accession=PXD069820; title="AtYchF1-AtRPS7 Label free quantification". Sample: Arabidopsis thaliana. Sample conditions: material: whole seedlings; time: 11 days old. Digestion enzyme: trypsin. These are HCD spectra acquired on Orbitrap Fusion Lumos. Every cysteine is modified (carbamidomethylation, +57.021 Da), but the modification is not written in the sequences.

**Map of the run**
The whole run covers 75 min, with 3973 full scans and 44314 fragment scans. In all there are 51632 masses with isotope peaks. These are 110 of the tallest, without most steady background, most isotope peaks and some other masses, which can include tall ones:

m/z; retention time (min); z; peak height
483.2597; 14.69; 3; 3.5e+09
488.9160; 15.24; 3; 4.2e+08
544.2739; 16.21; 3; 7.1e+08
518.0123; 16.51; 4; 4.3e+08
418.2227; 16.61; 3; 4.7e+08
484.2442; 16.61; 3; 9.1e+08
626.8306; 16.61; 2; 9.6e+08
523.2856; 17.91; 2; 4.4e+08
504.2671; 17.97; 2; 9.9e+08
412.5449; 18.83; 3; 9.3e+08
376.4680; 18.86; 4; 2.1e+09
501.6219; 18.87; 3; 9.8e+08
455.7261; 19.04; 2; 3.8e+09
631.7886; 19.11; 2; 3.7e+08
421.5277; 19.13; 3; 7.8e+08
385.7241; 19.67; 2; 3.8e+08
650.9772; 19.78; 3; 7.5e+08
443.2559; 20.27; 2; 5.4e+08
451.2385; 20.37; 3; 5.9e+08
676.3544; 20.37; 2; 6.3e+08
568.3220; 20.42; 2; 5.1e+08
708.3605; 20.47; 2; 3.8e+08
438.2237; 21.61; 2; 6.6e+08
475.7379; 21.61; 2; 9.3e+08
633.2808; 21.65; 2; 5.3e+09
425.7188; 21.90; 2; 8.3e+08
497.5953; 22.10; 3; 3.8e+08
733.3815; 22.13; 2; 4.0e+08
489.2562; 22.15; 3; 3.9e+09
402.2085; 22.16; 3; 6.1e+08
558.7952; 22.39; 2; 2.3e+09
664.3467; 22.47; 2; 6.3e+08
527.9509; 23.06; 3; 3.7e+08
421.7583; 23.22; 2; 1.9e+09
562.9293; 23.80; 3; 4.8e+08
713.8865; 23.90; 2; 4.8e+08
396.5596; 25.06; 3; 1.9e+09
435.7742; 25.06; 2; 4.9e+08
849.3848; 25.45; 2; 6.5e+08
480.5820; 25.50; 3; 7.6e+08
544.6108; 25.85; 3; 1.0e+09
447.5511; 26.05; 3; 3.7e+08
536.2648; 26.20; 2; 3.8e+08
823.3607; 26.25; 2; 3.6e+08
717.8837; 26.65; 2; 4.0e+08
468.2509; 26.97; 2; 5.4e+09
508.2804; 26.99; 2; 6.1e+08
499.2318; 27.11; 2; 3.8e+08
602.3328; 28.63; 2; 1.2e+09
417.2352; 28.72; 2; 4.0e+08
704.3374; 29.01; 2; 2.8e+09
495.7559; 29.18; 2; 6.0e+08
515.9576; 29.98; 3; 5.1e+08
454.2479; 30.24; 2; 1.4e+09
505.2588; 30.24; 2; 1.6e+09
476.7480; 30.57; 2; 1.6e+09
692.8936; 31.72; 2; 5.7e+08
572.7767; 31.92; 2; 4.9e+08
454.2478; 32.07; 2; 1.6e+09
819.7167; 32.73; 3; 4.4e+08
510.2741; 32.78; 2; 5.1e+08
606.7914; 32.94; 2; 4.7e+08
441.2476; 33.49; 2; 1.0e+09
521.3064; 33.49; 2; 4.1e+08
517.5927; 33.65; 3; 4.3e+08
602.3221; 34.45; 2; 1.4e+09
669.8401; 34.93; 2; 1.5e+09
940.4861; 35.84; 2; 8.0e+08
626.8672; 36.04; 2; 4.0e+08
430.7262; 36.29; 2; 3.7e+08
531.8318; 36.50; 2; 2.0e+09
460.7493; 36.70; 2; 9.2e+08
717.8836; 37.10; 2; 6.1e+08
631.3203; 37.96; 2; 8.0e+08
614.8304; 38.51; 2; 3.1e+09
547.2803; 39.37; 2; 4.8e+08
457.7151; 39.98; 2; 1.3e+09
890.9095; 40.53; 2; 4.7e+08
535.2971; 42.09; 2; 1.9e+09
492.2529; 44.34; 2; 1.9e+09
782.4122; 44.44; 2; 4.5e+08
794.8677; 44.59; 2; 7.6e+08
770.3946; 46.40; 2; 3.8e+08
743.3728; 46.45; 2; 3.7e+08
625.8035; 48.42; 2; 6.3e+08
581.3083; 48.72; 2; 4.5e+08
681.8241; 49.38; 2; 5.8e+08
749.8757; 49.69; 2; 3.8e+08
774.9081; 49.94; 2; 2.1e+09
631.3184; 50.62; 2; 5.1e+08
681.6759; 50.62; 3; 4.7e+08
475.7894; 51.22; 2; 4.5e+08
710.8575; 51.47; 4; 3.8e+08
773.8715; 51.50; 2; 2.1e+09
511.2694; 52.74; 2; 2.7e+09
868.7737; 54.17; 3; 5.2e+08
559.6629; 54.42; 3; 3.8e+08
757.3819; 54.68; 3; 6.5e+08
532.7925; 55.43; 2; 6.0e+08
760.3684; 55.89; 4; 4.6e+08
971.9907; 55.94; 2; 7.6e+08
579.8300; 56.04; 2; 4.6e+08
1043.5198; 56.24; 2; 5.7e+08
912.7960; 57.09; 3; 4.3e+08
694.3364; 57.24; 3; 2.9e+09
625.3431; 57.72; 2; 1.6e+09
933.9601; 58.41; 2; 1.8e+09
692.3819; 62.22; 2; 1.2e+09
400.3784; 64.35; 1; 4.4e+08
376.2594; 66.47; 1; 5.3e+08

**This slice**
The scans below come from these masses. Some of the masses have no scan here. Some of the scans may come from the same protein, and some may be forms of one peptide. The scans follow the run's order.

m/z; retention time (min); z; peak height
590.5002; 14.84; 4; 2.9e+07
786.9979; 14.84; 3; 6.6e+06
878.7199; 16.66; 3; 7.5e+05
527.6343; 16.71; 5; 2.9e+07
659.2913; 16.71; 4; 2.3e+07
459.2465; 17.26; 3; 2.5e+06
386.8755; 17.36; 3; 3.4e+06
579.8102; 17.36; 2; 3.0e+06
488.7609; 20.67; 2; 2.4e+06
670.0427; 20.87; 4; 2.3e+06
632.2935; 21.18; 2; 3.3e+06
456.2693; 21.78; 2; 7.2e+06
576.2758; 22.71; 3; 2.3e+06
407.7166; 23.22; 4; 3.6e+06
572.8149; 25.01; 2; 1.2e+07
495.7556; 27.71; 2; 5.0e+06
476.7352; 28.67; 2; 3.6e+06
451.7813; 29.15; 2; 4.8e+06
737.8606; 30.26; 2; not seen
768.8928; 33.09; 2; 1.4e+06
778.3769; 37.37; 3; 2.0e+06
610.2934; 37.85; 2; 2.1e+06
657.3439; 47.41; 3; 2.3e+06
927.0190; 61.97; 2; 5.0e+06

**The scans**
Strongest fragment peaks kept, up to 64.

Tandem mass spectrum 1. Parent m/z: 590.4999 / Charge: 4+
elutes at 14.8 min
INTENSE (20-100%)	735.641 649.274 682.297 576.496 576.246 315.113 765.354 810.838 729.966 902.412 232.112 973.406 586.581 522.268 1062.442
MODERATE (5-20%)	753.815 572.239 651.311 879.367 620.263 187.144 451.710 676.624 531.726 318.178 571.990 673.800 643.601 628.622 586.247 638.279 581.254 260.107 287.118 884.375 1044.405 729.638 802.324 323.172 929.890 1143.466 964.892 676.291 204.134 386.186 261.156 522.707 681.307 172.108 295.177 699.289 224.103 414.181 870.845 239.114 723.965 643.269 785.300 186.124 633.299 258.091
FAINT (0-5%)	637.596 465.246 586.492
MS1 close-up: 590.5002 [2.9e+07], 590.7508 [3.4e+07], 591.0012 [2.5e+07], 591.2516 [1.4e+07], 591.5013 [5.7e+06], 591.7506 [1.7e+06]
Possible identities:
1) GPCVSTHNCANVCHNEGFGGGK | 99%
From: Defensin-like protein 1 (PDF2.3, Q9ZUL7)
Interpreted peaks:
- y2-H2O, 186.124
- y2, 204.134
- int(CV-CO), 232.112
- int(TH), 239.114
- int(PC), 258.091
- int(CV), 260.107
- y3, 261.156
- a3, 287.118
- b3, 315.113
- y4, 318.178
- a4, 386.186
- b4, 414.181
- y9 2+, 451.710
- y5, 465.246
- y6, 522.268
- y10 2+, 531.726
- y21 4+, 576.246
- y21 4+ 13C, 576.496
- y11 2+, 581.254
- parent-NH3 4+, 586.247
- y16 3+, 586.581
- y17 3+, 620.263
- y7-H2O, 633.299
- y12 2+, 638.279
- b12 2+, 649.274
- y7, 651.311
- y13 2+, 673.800
- y19 3+, 682.297
- y20 3+, 735.641
- y14 2+, 753.815
- y8, 765.354
- y15-NH3 2+, 802.324
- y15 2+, 810.838
- y16-NH3 2+, 870.845
- y16 2+, 879.367
- y9, 902.412
- y17 2+, 929.890
- y18-NH3 2+, 964.892
- y18 2+, 973.406
- y10, 1062.442

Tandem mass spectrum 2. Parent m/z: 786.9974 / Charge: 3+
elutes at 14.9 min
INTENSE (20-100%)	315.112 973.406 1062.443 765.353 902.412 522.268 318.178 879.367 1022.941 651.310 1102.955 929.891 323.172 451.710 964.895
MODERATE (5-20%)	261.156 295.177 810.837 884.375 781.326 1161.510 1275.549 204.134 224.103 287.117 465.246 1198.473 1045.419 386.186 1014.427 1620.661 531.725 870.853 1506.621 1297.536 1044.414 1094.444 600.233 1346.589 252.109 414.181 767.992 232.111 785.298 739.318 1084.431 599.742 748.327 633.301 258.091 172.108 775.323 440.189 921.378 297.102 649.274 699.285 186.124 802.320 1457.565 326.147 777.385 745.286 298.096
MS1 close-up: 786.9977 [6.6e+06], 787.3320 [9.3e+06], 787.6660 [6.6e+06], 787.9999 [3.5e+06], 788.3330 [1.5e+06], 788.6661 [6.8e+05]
Same neutral mass as scan 1, at another charge and at about the same time. Recurring here: that scan's y9, y9 2+, y10, y10 2+, y15 2+, y16 2+, y17 2+ and y18 2+.
Possible identities:
1) GPCVSTHNCANVCHNEGFGGGK | 99%
From: Defensin-like protein 1 (PDF2.3, Q9ZUL7)
Interpreted peaks:
- y2-H2O, 186.124
- y2, 204.134
- int(HN), 252.109
- int(PC), 258.091
- y3, 261.156
- a3, 287.117
- b3-H2O, 297.102
- int(CH), 298.096
- b3, 315.112
- y4, 318.178
- int(STH), 326.147
- a4, 386.186
- b4, 414.181
- int(STHN), 440.189
- y9 2+, 451.710
- y5, 465.246
- y6, 522.268
- y10 2+, 531.725
- b11 2+, 599.742
- y7-H2O, 633.301
- b12 2+, 649.274
- y7, 651.310
- b7, 739.318
- y8-NH3, 748.327
- y8, 765.353
- y21 3+, 767.992
- parent-NH3 3+, 781.326
- y15-NH3 2+, 802.320
- y15 2+, 810.837
- y16-NH3 2+, 870.853
- y16 2+, 879.367
- y9, 902.412
- y17-NH3 2+, 921.378
- y17 2+, 929.891
- y18-NH3 2+, 964.895
- y18 2+, 973.406
- y19-NH3 2+, 1014.427
- y19 2+, 1022.941
- y10-NH3, 1045.419
- y10, 1062.443
- b10, 1084.431
- y20-NH3 2+, 1094.444
- y20 2+, 1102.955
- y11, 1161.510
- b11, 1198.473
- y12, 1275.549
- b12, 1297.536
- y13, 1346.589
- b13, 1457.565
- y14, 1506.621
- y15, 1620.661

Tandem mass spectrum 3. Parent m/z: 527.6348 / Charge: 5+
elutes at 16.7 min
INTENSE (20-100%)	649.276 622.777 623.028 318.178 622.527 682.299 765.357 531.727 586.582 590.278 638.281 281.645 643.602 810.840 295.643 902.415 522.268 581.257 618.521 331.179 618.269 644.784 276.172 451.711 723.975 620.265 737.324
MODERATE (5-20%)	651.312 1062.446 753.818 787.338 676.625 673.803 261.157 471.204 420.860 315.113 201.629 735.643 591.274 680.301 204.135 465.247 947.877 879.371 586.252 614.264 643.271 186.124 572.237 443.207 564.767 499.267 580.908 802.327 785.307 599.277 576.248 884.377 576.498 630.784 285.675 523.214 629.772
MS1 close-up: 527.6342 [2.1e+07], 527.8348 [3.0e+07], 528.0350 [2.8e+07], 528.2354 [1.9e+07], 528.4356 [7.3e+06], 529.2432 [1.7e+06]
Against scan 1, this peptide measures about 275.17 Da heavier. The peaks in common include that scan's y13 2+, y14 2+, y15 2+, y16 2+, y16 3+, y17 3+, y19 3+ and y20 3+. Moved by the same mass: that scan's b3 to 590.278 (b5 here).
Possible identities:
1) FKGPCVSTHNCANVCHNEGFGGGK | 99%
From: Defensin-like protein 1 (PDF2.3, Q9ZUL7)
Interpreted peaks:
- y2-H2O, 186.124
- y2, 204.135
- y3, 261.157
- b2, 276.172
- b5 2+, 295.643
- int(GPC), 315.113
- y4, 318.178
- int(KGPC), 443.207
- y9 2+, 451.711
- y5, 465.247
- y6, 522.268
- y10-NH3 2+, 523.214
- y10 2+, 531.727
- b10 2+, 564.767
- y11 2+, 581.257
- y16 3+, 586.582
- b5, 590.278
- y17 3+, 620.265
- y12-NH3 2+, 629.772
- y12 2+, 638.281
- b11 2+, 644.784
- y18 3+, 649.276
- y7, 651.312
- y13 2+, 673.803
- b12 2+, 680.301
- y19 3+, 682.299
- b19 3+, 723.975
- y20 3+, 735.643
- b13 2+, 737.324
- y14 2+, 753.818
- y8, 765.357
- y15-NH3 2+, 802.327
- y15 2+, 810.840
- y16 2+, 879.371
- y9, 902.415
- y10, 1062.446

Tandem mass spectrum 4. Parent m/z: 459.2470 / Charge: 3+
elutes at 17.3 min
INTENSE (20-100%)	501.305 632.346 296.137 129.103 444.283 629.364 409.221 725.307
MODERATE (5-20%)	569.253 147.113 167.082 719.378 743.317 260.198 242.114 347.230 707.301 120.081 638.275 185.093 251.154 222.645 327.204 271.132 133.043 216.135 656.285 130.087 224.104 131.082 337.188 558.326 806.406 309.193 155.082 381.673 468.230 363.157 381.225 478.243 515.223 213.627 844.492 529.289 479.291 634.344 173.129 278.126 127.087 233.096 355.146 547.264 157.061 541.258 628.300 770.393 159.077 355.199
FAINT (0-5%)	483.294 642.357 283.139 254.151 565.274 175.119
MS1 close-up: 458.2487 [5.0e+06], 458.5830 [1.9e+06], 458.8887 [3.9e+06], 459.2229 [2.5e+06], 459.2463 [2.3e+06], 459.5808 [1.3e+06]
Possible identities:
1) EMGTLSKPGLQSK | 90%
From: Glutathione S-transferase T1 (GSTT1, Q9ZRT5)
Interpreted peaks:
- y1-H2O, 129.103
- y1-NH3, 130.087
- y1, 147.113
- y2-H2O, 216.135
- a2, 233.096
- y9 2+, 479.291
- y11 2+, 558.326
- y6, 629.364
- y8, 844.492
Further peaks fit a co-eluting peptide: SAHICSSMGPSIK [z=3] - b2 159.077, y2 260.198, b3 296.137, y3 347.230, b4 409.221, y4 444.283, y5 501.305, b5 569.253, y6 632.346, b6 656.285, y7 719.378, b7 743.317, y8 806.406

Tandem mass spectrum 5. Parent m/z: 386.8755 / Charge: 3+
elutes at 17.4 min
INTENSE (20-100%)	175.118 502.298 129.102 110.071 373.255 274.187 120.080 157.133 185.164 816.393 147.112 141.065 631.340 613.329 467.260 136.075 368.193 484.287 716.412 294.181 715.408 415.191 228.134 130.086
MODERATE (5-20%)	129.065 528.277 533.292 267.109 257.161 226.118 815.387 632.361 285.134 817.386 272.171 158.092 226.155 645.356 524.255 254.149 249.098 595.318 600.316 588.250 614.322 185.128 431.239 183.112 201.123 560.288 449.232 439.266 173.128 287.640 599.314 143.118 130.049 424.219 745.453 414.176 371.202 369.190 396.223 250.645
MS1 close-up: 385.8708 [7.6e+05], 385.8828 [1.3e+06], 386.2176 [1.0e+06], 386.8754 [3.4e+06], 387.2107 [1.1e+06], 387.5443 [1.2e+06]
Possible identities:
1) NKDGLEEVVR | 99%
From: Prefoldin subunit 2 (PFD2, Q9LJ98)
Interpreted peaks:
- y1-NH3, 158.092
- y1, 175.118
- b2-NH3, 226.118
- y2-NH3, 257.161
- y2, 274.187
- y3, 373.255
- b4, 415.191
- y4-H2O, 484.287
- y4, 502.298
- b5, 528.277
- y5-H2O, 613.329
- y5, 631.340

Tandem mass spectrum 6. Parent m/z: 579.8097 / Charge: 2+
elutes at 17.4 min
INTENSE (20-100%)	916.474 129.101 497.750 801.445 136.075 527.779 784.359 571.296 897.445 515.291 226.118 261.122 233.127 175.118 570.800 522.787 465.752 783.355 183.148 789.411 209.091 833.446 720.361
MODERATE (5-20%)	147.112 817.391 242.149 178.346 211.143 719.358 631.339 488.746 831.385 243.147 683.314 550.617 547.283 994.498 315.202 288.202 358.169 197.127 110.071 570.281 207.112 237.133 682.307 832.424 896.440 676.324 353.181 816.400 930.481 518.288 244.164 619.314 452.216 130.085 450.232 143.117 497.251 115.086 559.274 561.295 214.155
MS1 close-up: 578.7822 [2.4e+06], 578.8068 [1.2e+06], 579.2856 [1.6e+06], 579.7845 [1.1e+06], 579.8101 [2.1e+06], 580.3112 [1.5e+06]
Possible identities:
1) NKDGLEEVVR | 99%
From: Prefoldin subunit 2 (PFD2, Q9LJ98)
Interpreted peaks:
- y1, 175.118
- b2-NH3, 226.118
- b2, 243.147
- b3, 358.169
- y8-NH3 2+, 450.232
- y9 2+, 522.787
- parent-H2O 2+, 570.800
- parent-NH3 2+, 571.296
- y5, 631.339
- y7, 801.445
- y8, 916.474

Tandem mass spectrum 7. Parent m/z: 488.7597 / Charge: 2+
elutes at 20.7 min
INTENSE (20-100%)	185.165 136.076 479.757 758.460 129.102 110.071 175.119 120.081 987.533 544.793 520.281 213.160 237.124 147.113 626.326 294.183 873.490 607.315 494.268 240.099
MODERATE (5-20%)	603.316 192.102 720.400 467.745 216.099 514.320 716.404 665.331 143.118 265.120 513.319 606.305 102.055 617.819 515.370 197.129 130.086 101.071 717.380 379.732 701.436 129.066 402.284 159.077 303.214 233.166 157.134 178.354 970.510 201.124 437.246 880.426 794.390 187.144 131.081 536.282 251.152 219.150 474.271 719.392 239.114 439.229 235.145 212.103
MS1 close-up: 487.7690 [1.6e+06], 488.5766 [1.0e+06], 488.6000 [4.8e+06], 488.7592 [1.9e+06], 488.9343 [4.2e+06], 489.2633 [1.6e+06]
Possible identities:
1) QQLSPEFK | 99%
From: Glutathione S-transferase T1 (GSTT1, Q9ZRT5) (or a close relative)
Interpreted peaks:
- a1, 101.071
- imm. E, 102.055
- imm. F, 120.081
- y1-H2O, 129.102
- y1-NH3, 130.086
- y1, 147.113
- b2-H2O, 239.114
- b2-NH3, 240.099
- y2, 294.183
- b4-H2O, 439.229
- parent-H2O 2+, 479.757
- y4, 520.281
- b5-H2O, 536.282
- y5, 607.315
- b6-H2O, 665.331
- y6, 720.400

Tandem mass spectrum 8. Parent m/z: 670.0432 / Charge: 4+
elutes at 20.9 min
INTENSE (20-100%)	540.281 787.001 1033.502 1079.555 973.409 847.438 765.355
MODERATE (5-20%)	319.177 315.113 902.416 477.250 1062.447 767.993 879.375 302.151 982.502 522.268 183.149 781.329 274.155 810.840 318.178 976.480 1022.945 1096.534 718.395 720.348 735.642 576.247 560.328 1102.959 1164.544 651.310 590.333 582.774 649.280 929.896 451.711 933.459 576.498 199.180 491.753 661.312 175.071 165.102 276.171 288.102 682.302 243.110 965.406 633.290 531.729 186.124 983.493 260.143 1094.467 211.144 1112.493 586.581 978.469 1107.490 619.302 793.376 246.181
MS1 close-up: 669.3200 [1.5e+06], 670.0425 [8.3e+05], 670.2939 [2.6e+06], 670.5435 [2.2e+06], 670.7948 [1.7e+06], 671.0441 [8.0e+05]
Against scan 3, this peptide measures about 43.01 Da heavier. The peaks in common include scan 3's y10, y10 2+, y15 2+, y16 2+, y16 3+, y18 3+, y19 3+ and y20 3+. Shifted by that mass: that scan's b2 to 319.177, b5 to 633.290.
Possible identities:
1) FK(+43.01)GPCVSTHNCANVCHNEGFGGGK | 70%
2) (+43.01)-FKGPCVSTHNCANVCHNEGFGGGK | 15%
3) anything else | 15%
From: Defensin-like protein 1 (PDF2.3, Q9ZUL7)
Interpreted peaks (first sequence):
- y2-H2O, 186.124
- b2-NH3, 302.151
- int(GPC), 315.113
- y4, 318.178
- b2, 319.177
- y9 2+, 451.711
- y6, 522.268
- y10 2+, 531.729
- y21 4+, 576.247
- y21 4+ 13C, 576.498
- y16 3+, 586.581
- b5, 633.290
- y18 3+, 649.280
- y7, 651.310
- y19 3+, 682.302
- y20 3+, 735.642
- y8, 765.355
- y21 3+, 767.993
- y22 3+, 787.001
- y15 2+, 810.840
- y16 2+, 879.375
- y9, 902.416
- y17 2+, 929.896
- y18 2+, 973.409
- y19 2+, 1022.945
- y10, 1062.447
- y20 2+, 1102.959

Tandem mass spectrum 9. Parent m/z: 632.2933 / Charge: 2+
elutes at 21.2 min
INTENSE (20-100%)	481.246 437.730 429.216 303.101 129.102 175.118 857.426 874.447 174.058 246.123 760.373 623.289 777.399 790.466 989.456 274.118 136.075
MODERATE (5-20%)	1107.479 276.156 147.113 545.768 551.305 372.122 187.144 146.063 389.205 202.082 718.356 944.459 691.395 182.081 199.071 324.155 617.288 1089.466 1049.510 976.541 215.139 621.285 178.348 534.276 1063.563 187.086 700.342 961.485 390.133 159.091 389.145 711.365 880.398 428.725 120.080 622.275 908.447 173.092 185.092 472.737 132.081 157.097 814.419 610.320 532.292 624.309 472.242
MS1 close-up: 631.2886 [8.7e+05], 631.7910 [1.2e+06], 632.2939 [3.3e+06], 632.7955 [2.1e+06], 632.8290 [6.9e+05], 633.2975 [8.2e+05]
Possible identities:
1) (+42.01)-MESPPEGYRR | 99%
From: Nudix hydrolase 26, chloroplastic (NUDT26, Q9CAF2)
Interpreted peaks:
- imm. Y, 136.075
- a1, 146.063
- int(SP-CO), 157.097
- b1, 174.058
- y1, 175.118
- int(SP), 185.092
- b2, 303.101
- int(PPE), 324.155
- b3-H2O, 372.122
- y6 2+, 389.205
- b3, 390.133
- y7-H2O 2+, 428.725
- y7-NH3 2+, 429.216
- y7 2+, 437.730
- y8-H2O 2+, 472.242
- y8-NH3 2+, 472.737
- y8 2+, 481.246
- y4-NH3, 534.276
- y9 2+, 545.768
- y4, 551.305
- parent-H2O 2+, 623.289
- int(PPEGYR), 700.342
- y6-NH3, 760.373
- y6, 777.399
- y7-NH3, 857.426
- y7, 874.447
- y8-NH3, 944.459
- y8, 961.485
- b9, 1089.466

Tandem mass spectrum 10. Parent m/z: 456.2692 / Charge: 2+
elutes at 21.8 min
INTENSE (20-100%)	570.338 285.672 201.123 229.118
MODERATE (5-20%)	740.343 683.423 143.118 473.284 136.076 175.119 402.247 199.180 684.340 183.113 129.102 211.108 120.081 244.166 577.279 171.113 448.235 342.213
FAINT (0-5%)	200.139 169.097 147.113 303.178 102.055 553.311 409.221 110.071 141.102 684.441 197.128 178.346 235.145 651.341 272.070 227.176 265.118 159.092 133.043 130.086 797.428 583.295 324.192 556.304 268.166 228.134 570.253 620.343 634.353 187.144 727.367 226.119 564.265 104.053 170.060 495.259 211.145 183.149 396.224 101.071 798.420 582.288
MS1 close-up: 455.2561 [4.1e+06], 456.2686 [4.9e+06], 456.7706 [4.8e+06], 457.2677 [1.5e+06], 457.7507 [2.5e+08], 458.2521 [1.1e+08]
Possible identities:
1) EVLPAVQR | 99%
From: Prefoldin subunit 2 (PFD2, Q9LJ98)
Interpreted peaks:
- imm. Q, 101.071
- a1, 102.055
- int(PA-CO), 141.102
- int(AV-CO), 143.118
- int(PA), 169.097
- int(AV), 171.113
- y1, 175.119
- int(LP-CO), 183.149
- int(VQ-CO), 200.139
- a2, 201.123
- b2-H2O, 211.108
- int(LP), 211.145
- int(VQ), 228.134
- b2, 229.118
- int(PAV), 268.166
- y5 2+, 285.672
- y2, 303.178
- b3-H2O, 324.192
- y6 2+, 342.213
- int(PAVQ), 396.224
- y3, 402.247
- y4, 473.284
- y5-NH3, 553.311
- y5, 570.338
- y6, 683.423

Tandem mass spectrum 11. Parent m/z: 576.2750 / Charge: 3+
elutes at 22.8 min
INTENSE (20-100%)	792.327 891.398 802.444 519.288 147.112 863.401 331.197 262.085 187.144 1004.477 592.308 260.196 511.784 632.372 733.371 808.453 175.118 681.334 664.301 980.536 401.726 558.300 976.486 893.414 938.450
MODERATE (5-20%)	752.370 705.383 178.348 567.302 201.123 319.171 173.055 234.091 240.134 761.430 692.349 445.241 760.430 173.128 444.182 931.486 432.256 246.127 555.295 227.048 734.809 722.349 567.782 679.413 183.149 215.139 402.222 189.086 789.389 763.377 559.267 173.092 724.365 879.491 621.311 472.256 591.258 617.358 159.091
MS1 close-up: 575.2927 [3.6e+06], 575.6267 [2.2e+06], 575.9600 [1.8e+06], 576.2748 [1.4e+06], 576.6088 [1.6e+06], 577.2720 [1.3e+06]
Possible identities:
1) TCYDQKEPIFNPSK | 99%
From: Aspartyl protease family protein At5g10770 (At5g10770, Q8S9J6)
Interpreted peaks:
- y1, 147.112
- a2, 234.091
- b2, 262.085
- y3, 331.197
- y7 2+, 401.726
- y4, 445.241
- int(PIFN), 472.256
- y5, 592.308
- y12-H2O 2+, 724.365
- y12 2+, 733.371
- y7, 802.444
- y8, 931.486
Further peaks fit a co-eluting peptide: ESVDKNYQQISLSGR [z=3] - y1 175.118, y3 319.171, y4 432.256, y5 519.288, b5 559.267, y6 632.372, y7 760.430

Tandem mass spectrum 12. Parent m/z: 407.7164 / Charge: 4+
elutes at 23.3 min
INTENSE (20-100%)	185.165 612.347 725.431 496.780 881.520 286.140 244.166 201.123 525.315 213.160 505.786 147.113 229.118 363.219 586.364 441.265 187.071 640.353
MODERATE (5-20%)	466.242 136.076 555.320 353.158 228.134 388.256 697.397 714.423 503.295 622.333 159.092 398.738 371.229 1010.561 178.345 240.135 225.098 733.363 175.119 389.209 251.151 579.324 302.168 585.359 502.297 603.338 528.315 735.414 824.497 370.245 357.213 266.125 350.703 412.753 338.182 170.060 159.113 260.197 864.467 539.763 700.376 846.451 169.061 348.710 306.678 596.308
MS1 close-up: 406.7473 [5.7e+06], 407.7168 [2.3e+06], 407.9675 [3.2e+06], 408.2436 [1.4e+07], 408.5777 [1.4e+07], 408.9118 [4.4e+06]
Possible identities:
1) IHSVLDWHHTNLR | 90%
From: Glutathione S-transferase T1 (GSTT1, Q9ZRT5) (or a close relative)
Interpreted peaks:
- imm. W, 159.092
- y1, 175.119
- b2, 251.151
- b3, 338.182
- y6 2+, 389.209
- y4, 503.295
- y8 2+, 539.763
- y9 2+, 596.308
- y5, 640.353
Further peaks fit a co-eluting peptide: IVEGVLSHQLK [z=3] - y1 147.113, b2 213.160, y2 260.197, y3 388.256, y4 525.315, y5 612.347, y6 725.431, y7 824.497, y8 881.520, y9 1010.561

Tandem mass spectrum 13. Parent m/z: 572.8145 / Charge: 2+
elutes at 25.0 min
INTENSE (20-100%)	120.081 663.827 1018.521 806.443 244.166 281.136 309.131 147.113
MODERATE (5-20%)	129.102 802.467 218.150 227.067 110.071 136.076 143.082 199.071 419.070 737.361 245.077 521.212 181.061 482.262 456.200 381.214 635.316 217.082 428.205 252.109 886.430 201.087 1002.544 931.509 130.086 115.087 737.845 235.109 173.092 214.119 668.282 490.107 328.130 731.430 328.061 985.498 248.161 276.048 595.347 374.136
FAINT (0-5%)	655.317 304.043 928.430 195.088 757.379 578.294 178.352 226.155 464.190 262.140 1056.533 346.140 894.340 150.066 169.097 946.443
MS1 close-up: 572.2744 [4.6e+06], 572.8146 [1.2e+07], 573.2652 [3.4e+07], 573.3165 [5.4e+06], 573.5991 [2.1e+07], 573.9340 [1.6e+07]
Possible identities:
1) AAAEAEQLLTK | 90%
From: Glutathione S-transferase T1 (GSTT1, Q9ZRT5) (or a close relative)
Interpreted peaks:
- a2, 115.087
- y1-H2O, 129.102
- y1-NH3, 130.086
- b2, 143.082
- y1, 147.113
- b3, 214.119
- y2, 248.161
- y6, 731.430
- y7, 802.467
- y8, 931.509
- y9, 1002.544
Further peaks fit a co-eluting peptide: EDFGGGHPDPNLTYAK [z=3] - y2 218.150, b2 245.077, y3 381.214, y4 482.262, y5 595.347, y7 806.443, y9 1018.521

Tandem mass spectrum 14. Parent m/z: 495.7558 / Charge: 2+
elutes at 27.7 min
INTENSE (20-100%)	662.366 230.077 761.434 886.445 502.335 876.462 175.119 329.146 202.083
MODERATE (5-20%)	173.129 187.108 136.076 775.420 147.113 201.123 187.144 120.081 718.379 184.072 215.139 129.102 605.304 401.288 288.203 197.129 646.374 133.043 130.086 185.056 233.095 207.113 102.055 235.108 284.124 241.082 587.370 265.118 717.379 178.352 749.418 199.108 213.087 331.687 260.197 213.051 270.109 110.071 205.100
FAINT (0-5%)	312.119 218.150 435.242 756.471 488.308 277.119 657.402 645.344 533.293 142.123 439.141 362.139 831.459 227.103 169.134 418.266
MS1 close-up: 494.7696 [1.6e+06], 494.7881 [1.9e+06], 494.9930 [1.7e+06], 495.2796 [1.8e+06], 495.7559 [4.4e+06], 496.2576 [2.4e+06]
Possible identities:
1) NDVCTLLR | 99%
From: Pulmonary surfactant-associated protein B (AT9943_LOCUS13360, A0A7G2EQK4)
Interpreted peaks:
- imm. C(cam), 133.043
- y1, 175.119
- int(TL-CO), 187.144
- int(TL-H2O), 197.129
- a2, 202.083
- b2-NH3, 213.051
- int(TL), 215.139
- b2, 230.077
- y2, 288.203
- b3-NH3, 312.119
- b3, 329.146
- y5 2+, 331.687
- y3, 401.288
- y4, 502.335
- y5-NH3, 645.344
- y5, 662.366
- y6, 761.434
- y7, 876.462

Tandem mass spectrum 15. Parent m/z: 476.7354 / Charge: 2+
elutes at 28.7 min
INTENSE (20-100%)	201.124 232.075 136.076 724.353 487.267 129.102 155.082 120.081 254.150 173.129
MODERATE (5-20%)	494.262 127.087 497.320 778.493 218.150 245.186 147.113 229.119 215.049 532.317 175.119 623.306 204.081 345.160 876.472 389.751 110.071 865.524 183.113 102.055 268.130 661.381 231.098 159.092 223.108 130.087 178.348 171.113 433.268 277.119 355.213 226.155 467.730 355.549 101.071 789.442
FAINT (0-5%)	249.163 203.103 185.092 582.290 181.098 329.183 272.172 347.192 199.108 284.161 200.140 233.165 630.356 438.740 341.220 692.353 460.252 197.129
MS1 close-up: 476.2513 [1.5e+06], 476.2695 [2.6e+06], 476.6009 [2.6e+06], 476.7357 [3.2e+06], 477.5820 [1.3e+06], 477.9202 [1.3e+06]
Possible identities:
1) DLTEFEAK | 99%
From: Prefoldin subunit 2 (PFD2, Q9LJ98)
Interpreted peaks:
- imm. E, 102.055
- imm. F, 120.081
- y1-H2O, 129.102
- y1-NH3, 130.087
- y1, 147.113
- y2-H2O, 200.140
- a2, 201.124
- y2, 218.150
- b2, 229.119
- y3-H2O, 329.183
- y3, 347.192
- parent-H2O 2+, 467.730
- y4, 494.262
- y5, 623.306
- y6, 724.353

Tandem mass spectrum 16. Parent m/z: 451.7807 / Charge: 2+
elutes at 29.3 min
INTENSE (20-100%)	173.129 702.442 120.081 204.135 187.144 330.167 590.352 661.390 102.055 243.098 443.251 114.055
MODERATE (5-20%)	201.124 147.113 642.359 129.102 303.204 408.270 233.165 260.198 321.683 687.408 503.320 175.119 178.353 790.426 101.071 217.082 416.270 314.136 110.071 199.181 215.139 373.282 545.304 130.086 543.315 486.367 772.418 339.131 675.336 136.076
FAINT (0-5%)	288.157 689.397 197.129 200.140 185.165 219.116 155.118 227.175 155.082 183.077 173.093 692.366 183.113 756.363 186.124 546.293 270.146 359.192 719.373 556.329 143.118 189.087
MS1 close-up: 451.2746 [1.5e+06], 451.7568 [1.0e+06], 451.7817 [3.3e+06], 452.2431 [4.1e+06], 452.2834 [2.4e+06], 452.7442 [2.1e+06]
Possible identities:
1) TVSEILIK | 99%
From: Pulmonary surfactant-associated protein B (AT9943_LOCUS13360, A0A7G2EQK4)
Interpreted peaks:
- imm. E, 102.055
- y1-H2O, 129.102
- y1-NH3, 130.086
- y1, 147.113
- a2, 173.129
- b2-H2O, 183.113
- b2, 201.124
- y2, 260.198
- b3-H2O, 270.146
- b3, 288.157
- int(SEI), 330.167
- y3, 373.282
- int(SEIL), 443.251
- y4, 486.367
- y6, 702.442

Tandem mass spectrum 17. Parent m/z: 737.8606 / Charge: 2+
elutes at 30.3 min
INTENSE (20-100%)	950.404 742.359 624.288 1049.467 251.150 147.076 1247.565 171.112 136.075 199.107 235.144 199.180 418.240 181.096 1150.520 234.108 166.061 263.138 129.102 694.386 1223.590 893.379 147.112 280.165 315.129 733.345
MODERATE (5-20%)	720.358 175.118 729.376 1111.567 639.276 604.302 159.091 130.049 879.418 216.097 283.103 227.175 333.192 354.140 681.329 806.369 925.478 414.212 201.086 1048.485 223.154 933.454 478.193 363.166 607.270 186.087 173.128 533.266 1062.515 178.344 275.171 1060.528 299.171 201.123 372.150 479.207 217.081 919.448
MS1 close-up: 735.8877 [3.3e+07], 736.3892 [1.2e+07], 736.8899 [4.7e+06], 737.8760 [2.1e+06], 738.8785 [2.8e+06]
Possible identities:
1) EGNAQGVLVGAASSSQ | 90%
From: Prefoldin subunit 2 (PFD2, Q9LJ98)
Interpreted peaks:
- y1-NH3, 130.049
- y1, 147.076
- y2-H2O, 216.097
- y2-NH3, 217.081
- y2, 234.108
- b3-H2O, 283.103
- b4-H2O, 354.140
- b4, 372.150
- y5, 479.207
- y7, 607.270
- b7-NH3, 639.276
- b10, 925.478
- b14-H2O, 1223.590

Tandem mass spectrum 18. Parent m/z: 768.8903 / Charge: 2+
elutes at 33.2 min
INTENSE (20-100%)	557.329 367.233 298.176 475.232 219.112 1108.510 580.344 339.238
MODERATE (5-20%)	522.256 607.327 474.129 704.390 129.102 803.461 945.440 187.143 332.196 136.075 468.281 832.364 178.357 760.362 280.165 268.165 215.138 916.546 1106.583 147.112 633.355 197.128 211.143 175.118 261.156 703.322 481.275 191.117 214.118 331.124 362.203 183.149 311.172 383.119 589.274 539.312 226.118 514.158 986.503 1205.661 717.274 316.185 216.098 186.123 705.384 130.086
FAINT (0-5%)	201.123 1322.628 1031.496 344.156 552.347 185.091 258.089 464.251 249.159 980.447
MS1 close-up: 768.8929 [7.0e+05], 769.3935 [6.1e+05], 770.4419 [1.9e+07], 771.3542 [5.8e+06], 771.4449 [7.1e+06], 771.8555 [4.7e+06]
Possible identities:
1) LTTIYLENNPCAK | 99%
From: Protein phosphatase 1 regulatory inhibitor subunit PPP1R7 homolog (At5g19680, Q84WJ9)
Interpreted peaks:
- y1-H2O, 129.102
- y1-NH3, 130.086
- imm. Y, 136.075
- y1, 147.112
- a2, 187.143
- b2-H2O, 197.128
- y2-NH3, 201.123
- b2, 215.138
- b3-H2O, 298.176
- b3, 316.185
- y4, 475.232
- y5, 589.274
- y6, 703.322
- y7, 832.364
- y8, 945.440
- y9, 1108.510
- y11, 1322.628
Further peaks fit a co-eluting peptide: QSDCMIVAGTLTNK [z=2] - b2 216.098, y2 261.156, b3 331.124, y3 362.203, y6 633.355, y7 704.390, y8 803.461, y9 916.546

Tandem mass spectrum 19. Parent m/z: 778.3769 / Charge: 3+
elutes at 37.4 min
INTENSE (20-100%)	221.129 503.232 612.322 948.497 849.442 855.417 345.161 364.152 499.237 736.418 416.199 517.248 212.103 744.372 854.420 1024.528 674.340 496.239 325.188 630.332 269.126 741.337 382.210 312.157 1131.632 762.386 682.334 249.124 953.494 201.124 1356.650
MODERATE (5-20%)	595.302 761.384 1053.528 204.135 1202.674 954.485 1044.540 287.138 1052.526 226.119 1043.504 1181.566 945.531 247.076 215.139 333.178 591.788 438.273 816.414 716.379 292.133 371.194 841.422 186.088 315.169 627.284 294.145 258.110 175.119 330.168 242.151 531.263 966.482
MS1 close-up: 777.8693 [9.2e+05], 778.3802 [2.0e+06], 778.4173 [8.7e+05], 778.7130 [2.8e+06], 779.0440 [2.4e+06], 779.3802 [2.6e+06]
Possible identities:
1) SGSGGLREPPNEQAVLNMYEGK | 99%
From: Prefoldin subunit 2 (PFD2, Q9LJ98)
Interpreted peaks:
- y2, 204.135
- y3-H2O, 315.169
- y3, 333.178
- y4, 496.239
- y5, 627.284
- b14-NH3 2+, 682.334
- a8, 716.379
- y6, 741.337
- b8, 744.372
- b9, 841.422
- y7, 854.420
- y8, 953.494
- y9, 1024.528
- b11, 1052.526
- b11 13C, 1053.528
- b12, 1181.566

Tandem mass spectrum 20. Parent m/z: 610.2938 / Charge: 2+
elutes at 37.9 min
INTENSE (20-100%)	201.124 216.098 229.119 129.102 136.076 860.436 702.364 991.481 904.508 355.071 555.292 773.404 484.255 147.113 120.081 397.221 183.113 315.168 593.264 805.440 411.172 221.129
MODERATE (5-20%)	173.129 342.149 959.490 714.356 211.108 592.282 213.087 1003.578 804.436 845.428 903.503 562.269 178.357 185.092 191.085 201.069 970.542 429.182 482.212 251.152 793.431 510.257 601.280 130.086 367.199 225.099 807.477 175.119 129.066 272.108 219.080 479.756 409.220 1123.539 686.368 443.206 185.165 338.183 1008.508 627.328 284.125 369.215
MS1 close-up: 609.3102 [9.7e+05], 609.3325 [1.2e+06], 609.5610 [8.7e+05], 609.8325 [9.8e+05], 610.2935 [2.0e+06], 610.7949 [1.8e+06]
Possible identities:
1) EVMSAFASHLQ | 99%
From: Nudix hydrolase 26, chloroplastic (NUDT26, Q9CAF2)
Interpreted peaks:
- imm. F, 120.081
- y1-H2O, 129.066
- a2, 201.124
- b2-H2O, 211.108
- b2, 229.119
- int(SHL), 338.183
- b3-H2O, 342.149
- y3, 397.221
- int(ASHL), 409.220
- b4-H2O, 429.182
- int(FASH), 443.206
- y4, 484.255
- y5, 555.292
- parent-H2O 2+, 601.280
- y6, 702.364
- y7, 773.404
- y8, 860.436
- y9, 991.481

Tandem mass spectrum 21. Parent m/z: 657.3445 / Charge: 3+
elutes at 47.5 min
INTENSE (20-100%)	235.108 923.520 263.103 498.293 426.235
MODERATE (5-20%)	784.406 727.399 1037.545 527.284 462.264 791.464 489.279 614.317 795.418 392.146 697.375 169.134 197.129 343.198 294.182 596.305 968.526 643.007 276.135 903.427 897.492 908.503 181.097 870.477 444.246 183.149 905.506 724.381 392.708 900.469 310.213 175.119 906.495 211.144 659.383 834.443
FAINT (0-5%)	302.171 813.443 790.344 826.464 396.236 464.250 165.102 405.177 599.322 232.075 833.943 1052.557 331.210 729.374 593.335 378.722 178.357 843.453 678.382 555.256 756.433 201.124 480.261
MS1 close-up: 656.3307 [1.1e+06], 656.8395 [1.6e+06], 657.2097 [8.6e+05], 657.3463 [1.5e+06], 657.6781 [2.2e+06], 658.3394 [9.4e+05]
Possible identities:
1) M(+15.99)GLNDKDIVALSGGHTLGR | 90%
From: L-ascorbate peroxidase 2, cytosolic (APX2, Q1PER6)
Interpreted peaks:
- y1, 175.119
- y8 2+, 392.708
- y7, 697.375
- y8, 784.406
- b7, 790.344
- y9, 897.492
- b8, 903.427
- y10, 968.526

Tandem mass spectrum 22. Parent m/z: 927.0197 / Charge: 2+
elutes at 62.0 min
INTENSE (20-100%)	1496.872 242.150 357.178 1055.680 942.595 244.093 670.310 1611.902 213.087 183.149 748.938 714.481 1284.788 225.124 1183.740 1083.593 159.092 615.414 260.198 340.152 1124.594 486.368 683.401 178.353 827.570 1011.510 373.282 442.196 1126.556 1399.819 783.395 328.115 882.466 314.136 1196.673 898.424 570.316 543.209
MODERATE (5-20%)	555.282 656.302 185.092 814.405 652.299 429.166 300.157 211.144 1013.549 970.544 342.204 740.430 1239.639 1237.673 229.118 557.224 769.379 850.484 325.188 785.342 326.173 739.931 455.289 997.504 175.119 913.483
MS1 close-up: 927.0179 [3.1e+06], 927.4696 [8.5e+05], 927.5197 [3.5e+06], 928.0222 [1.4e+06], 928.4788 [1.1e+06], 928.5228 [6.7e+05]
Possible identities:
1) LQDPDTQLDIVELLIK | 99%
From: Pulmonary surfactant-associated protein B (AT9943_LOCUS13360, A0A7G2EQK4)
Interpreted peaks:
- int(DP-CO), 185.092
- int(DP), 213.087
- b2-NH3, 225.124
- int(LD), 229.118
- b2, 242.150
- int(QD), 244.093
- y2, 260.198
- int(PDT), 314.136
- int(DPD), 328.115
- b3-NH3, 340.152
- int(LDI), 342.204
- b3, 357.178
- y3, 373.282
- int(DPDT), 429.166
- int(PDTQ), 442.196
- int(IVEL), 455.289
- y4, 486.368
- int(PDTQL), 555.282
- y5, 615.414
- b6-H2O, 652.299
- b6, 670.310
- y6, 714.481
- y13-H2O 2+, 739.931
- y13-NH3 2+, 740.430
- y13 2+, 748.938
- y7, 827.570
- y8, 942.595
- y9, 1055.680
- y10, 1183.740
- y11, 1284.788
- y12, 1399.819
- y13, 1496.872
- y14, 1611.902

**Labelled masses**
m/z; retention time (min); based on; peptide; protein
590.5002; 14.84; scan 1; GPCVSTHNCANVCHNEGFGGGK; PDF2.3
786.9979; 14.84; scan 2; GPCVSTHNCANVCHNEGFGGGK; PDF2.3
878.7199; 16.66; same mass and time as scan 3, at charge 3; FKGPCVSTHNCANVCHNEGFGGGK; PDF2.3
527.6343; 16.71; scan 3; FKGPCVSTHNCANVCHNEGFGGGK; PDF2.3
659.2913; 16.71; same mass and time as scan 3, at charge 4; FKGPCVSTHNCANVCHNEGFGGGK; PDF2.3
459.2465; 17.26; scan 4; EMGTLSKPGLQSK; GSTT1
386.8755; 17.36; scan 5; NKDGLEEVVR; PFD2
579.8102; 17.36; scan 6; NKDGLEEVVR; PFD2
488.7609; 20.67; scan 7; QQLSPEFK; GSTT1 (or a close relative)
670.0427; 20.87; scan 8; FK(+43.01)GPCVSTHNCANVCHNEGFGGGK (site uncertain); PDF2.3
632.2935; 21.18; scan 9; (+42.01)-MESPPEGYRR; NUDT26
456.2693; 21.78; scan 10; EVLPAVQR; PFD2
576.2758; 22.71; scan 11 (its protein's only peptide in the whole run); TCYDQKEPIFNPSK; At5g10770 (rests on one peptide)
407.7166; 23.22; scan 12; IHSVLDWHHTNLR; GSTT1 (or a close relative)
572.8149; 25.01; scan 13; AAAEAEQLLTK; GSTT1 (or a close relative)
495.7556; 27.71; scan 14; NDVCTLLR; Pulmonary surfactant-associated protein B (A0A7G2EQK4)
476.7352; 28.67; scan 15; DLTEFEAK; PFD2
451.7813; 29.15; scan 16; TVSEILIK; Pulmonary surfactant-associated protein B (A0A7G2EQK4)
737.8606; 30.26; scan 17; EGNAQGVLVGAASSSQ; PFD2
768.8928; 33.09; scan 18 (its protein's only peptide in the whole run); LTTIYLENNPCAK; At5g19680 (rests on one peptide)
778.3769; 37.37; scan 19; SGSGGLREPPNEQAVLNMYEGK; PFD2
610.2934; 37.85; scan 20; EVMSAFASHLQ; NUDT26
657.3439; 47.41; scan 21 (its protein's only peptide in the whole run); M(+15.99)GLNDKDIVALSGGHTLGR; APX2 (rests on one peptide)
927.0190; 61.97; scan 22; LQDPDTQLDIVELLIK; Pulmonary surfactant-associated protein B (A0A7G2EQK4)

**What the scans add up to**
- Scans 1, 2, 3 and 8: 2 peptides of Defensin-like protein 1 (PDF2.3, Q9ZUL7). These scans cover residues 40-63 of its 77 residues.
- Scans 4, 7, 12 and 13: 4 peptides of Glutathione S-transferase T1 (GSTT1, Q9ZRT5). These scans cover residues 40-47, 97-109, 133-143 and 232-244 of its 245 residues. 3 of the peptides could also come from a close relative.
- Scans 5, 6, 10, 15, 17 and 19: 5 peptides of Prefoldin subunit 2 (PFD2, Q9LJ98). These scans cover residues 5-26, 78-95, 107-114 and 133-148 of its 148 residues.
- Scans 9 and 20: 2 peptides of Nudix hydrolase 26, chloroplastic (NUDT26, Q9CAF2). These scans cover residues 56-65 and 206-216 of its 216 residues.
- Scans 14, 16 and 22: 3 peptides of Pulmonary surfactant-associated protein B (AT9943_LOCUS13360, A0A7G2EQK4). These scans cover residues 550-573 and 607-614 of its 631 residues.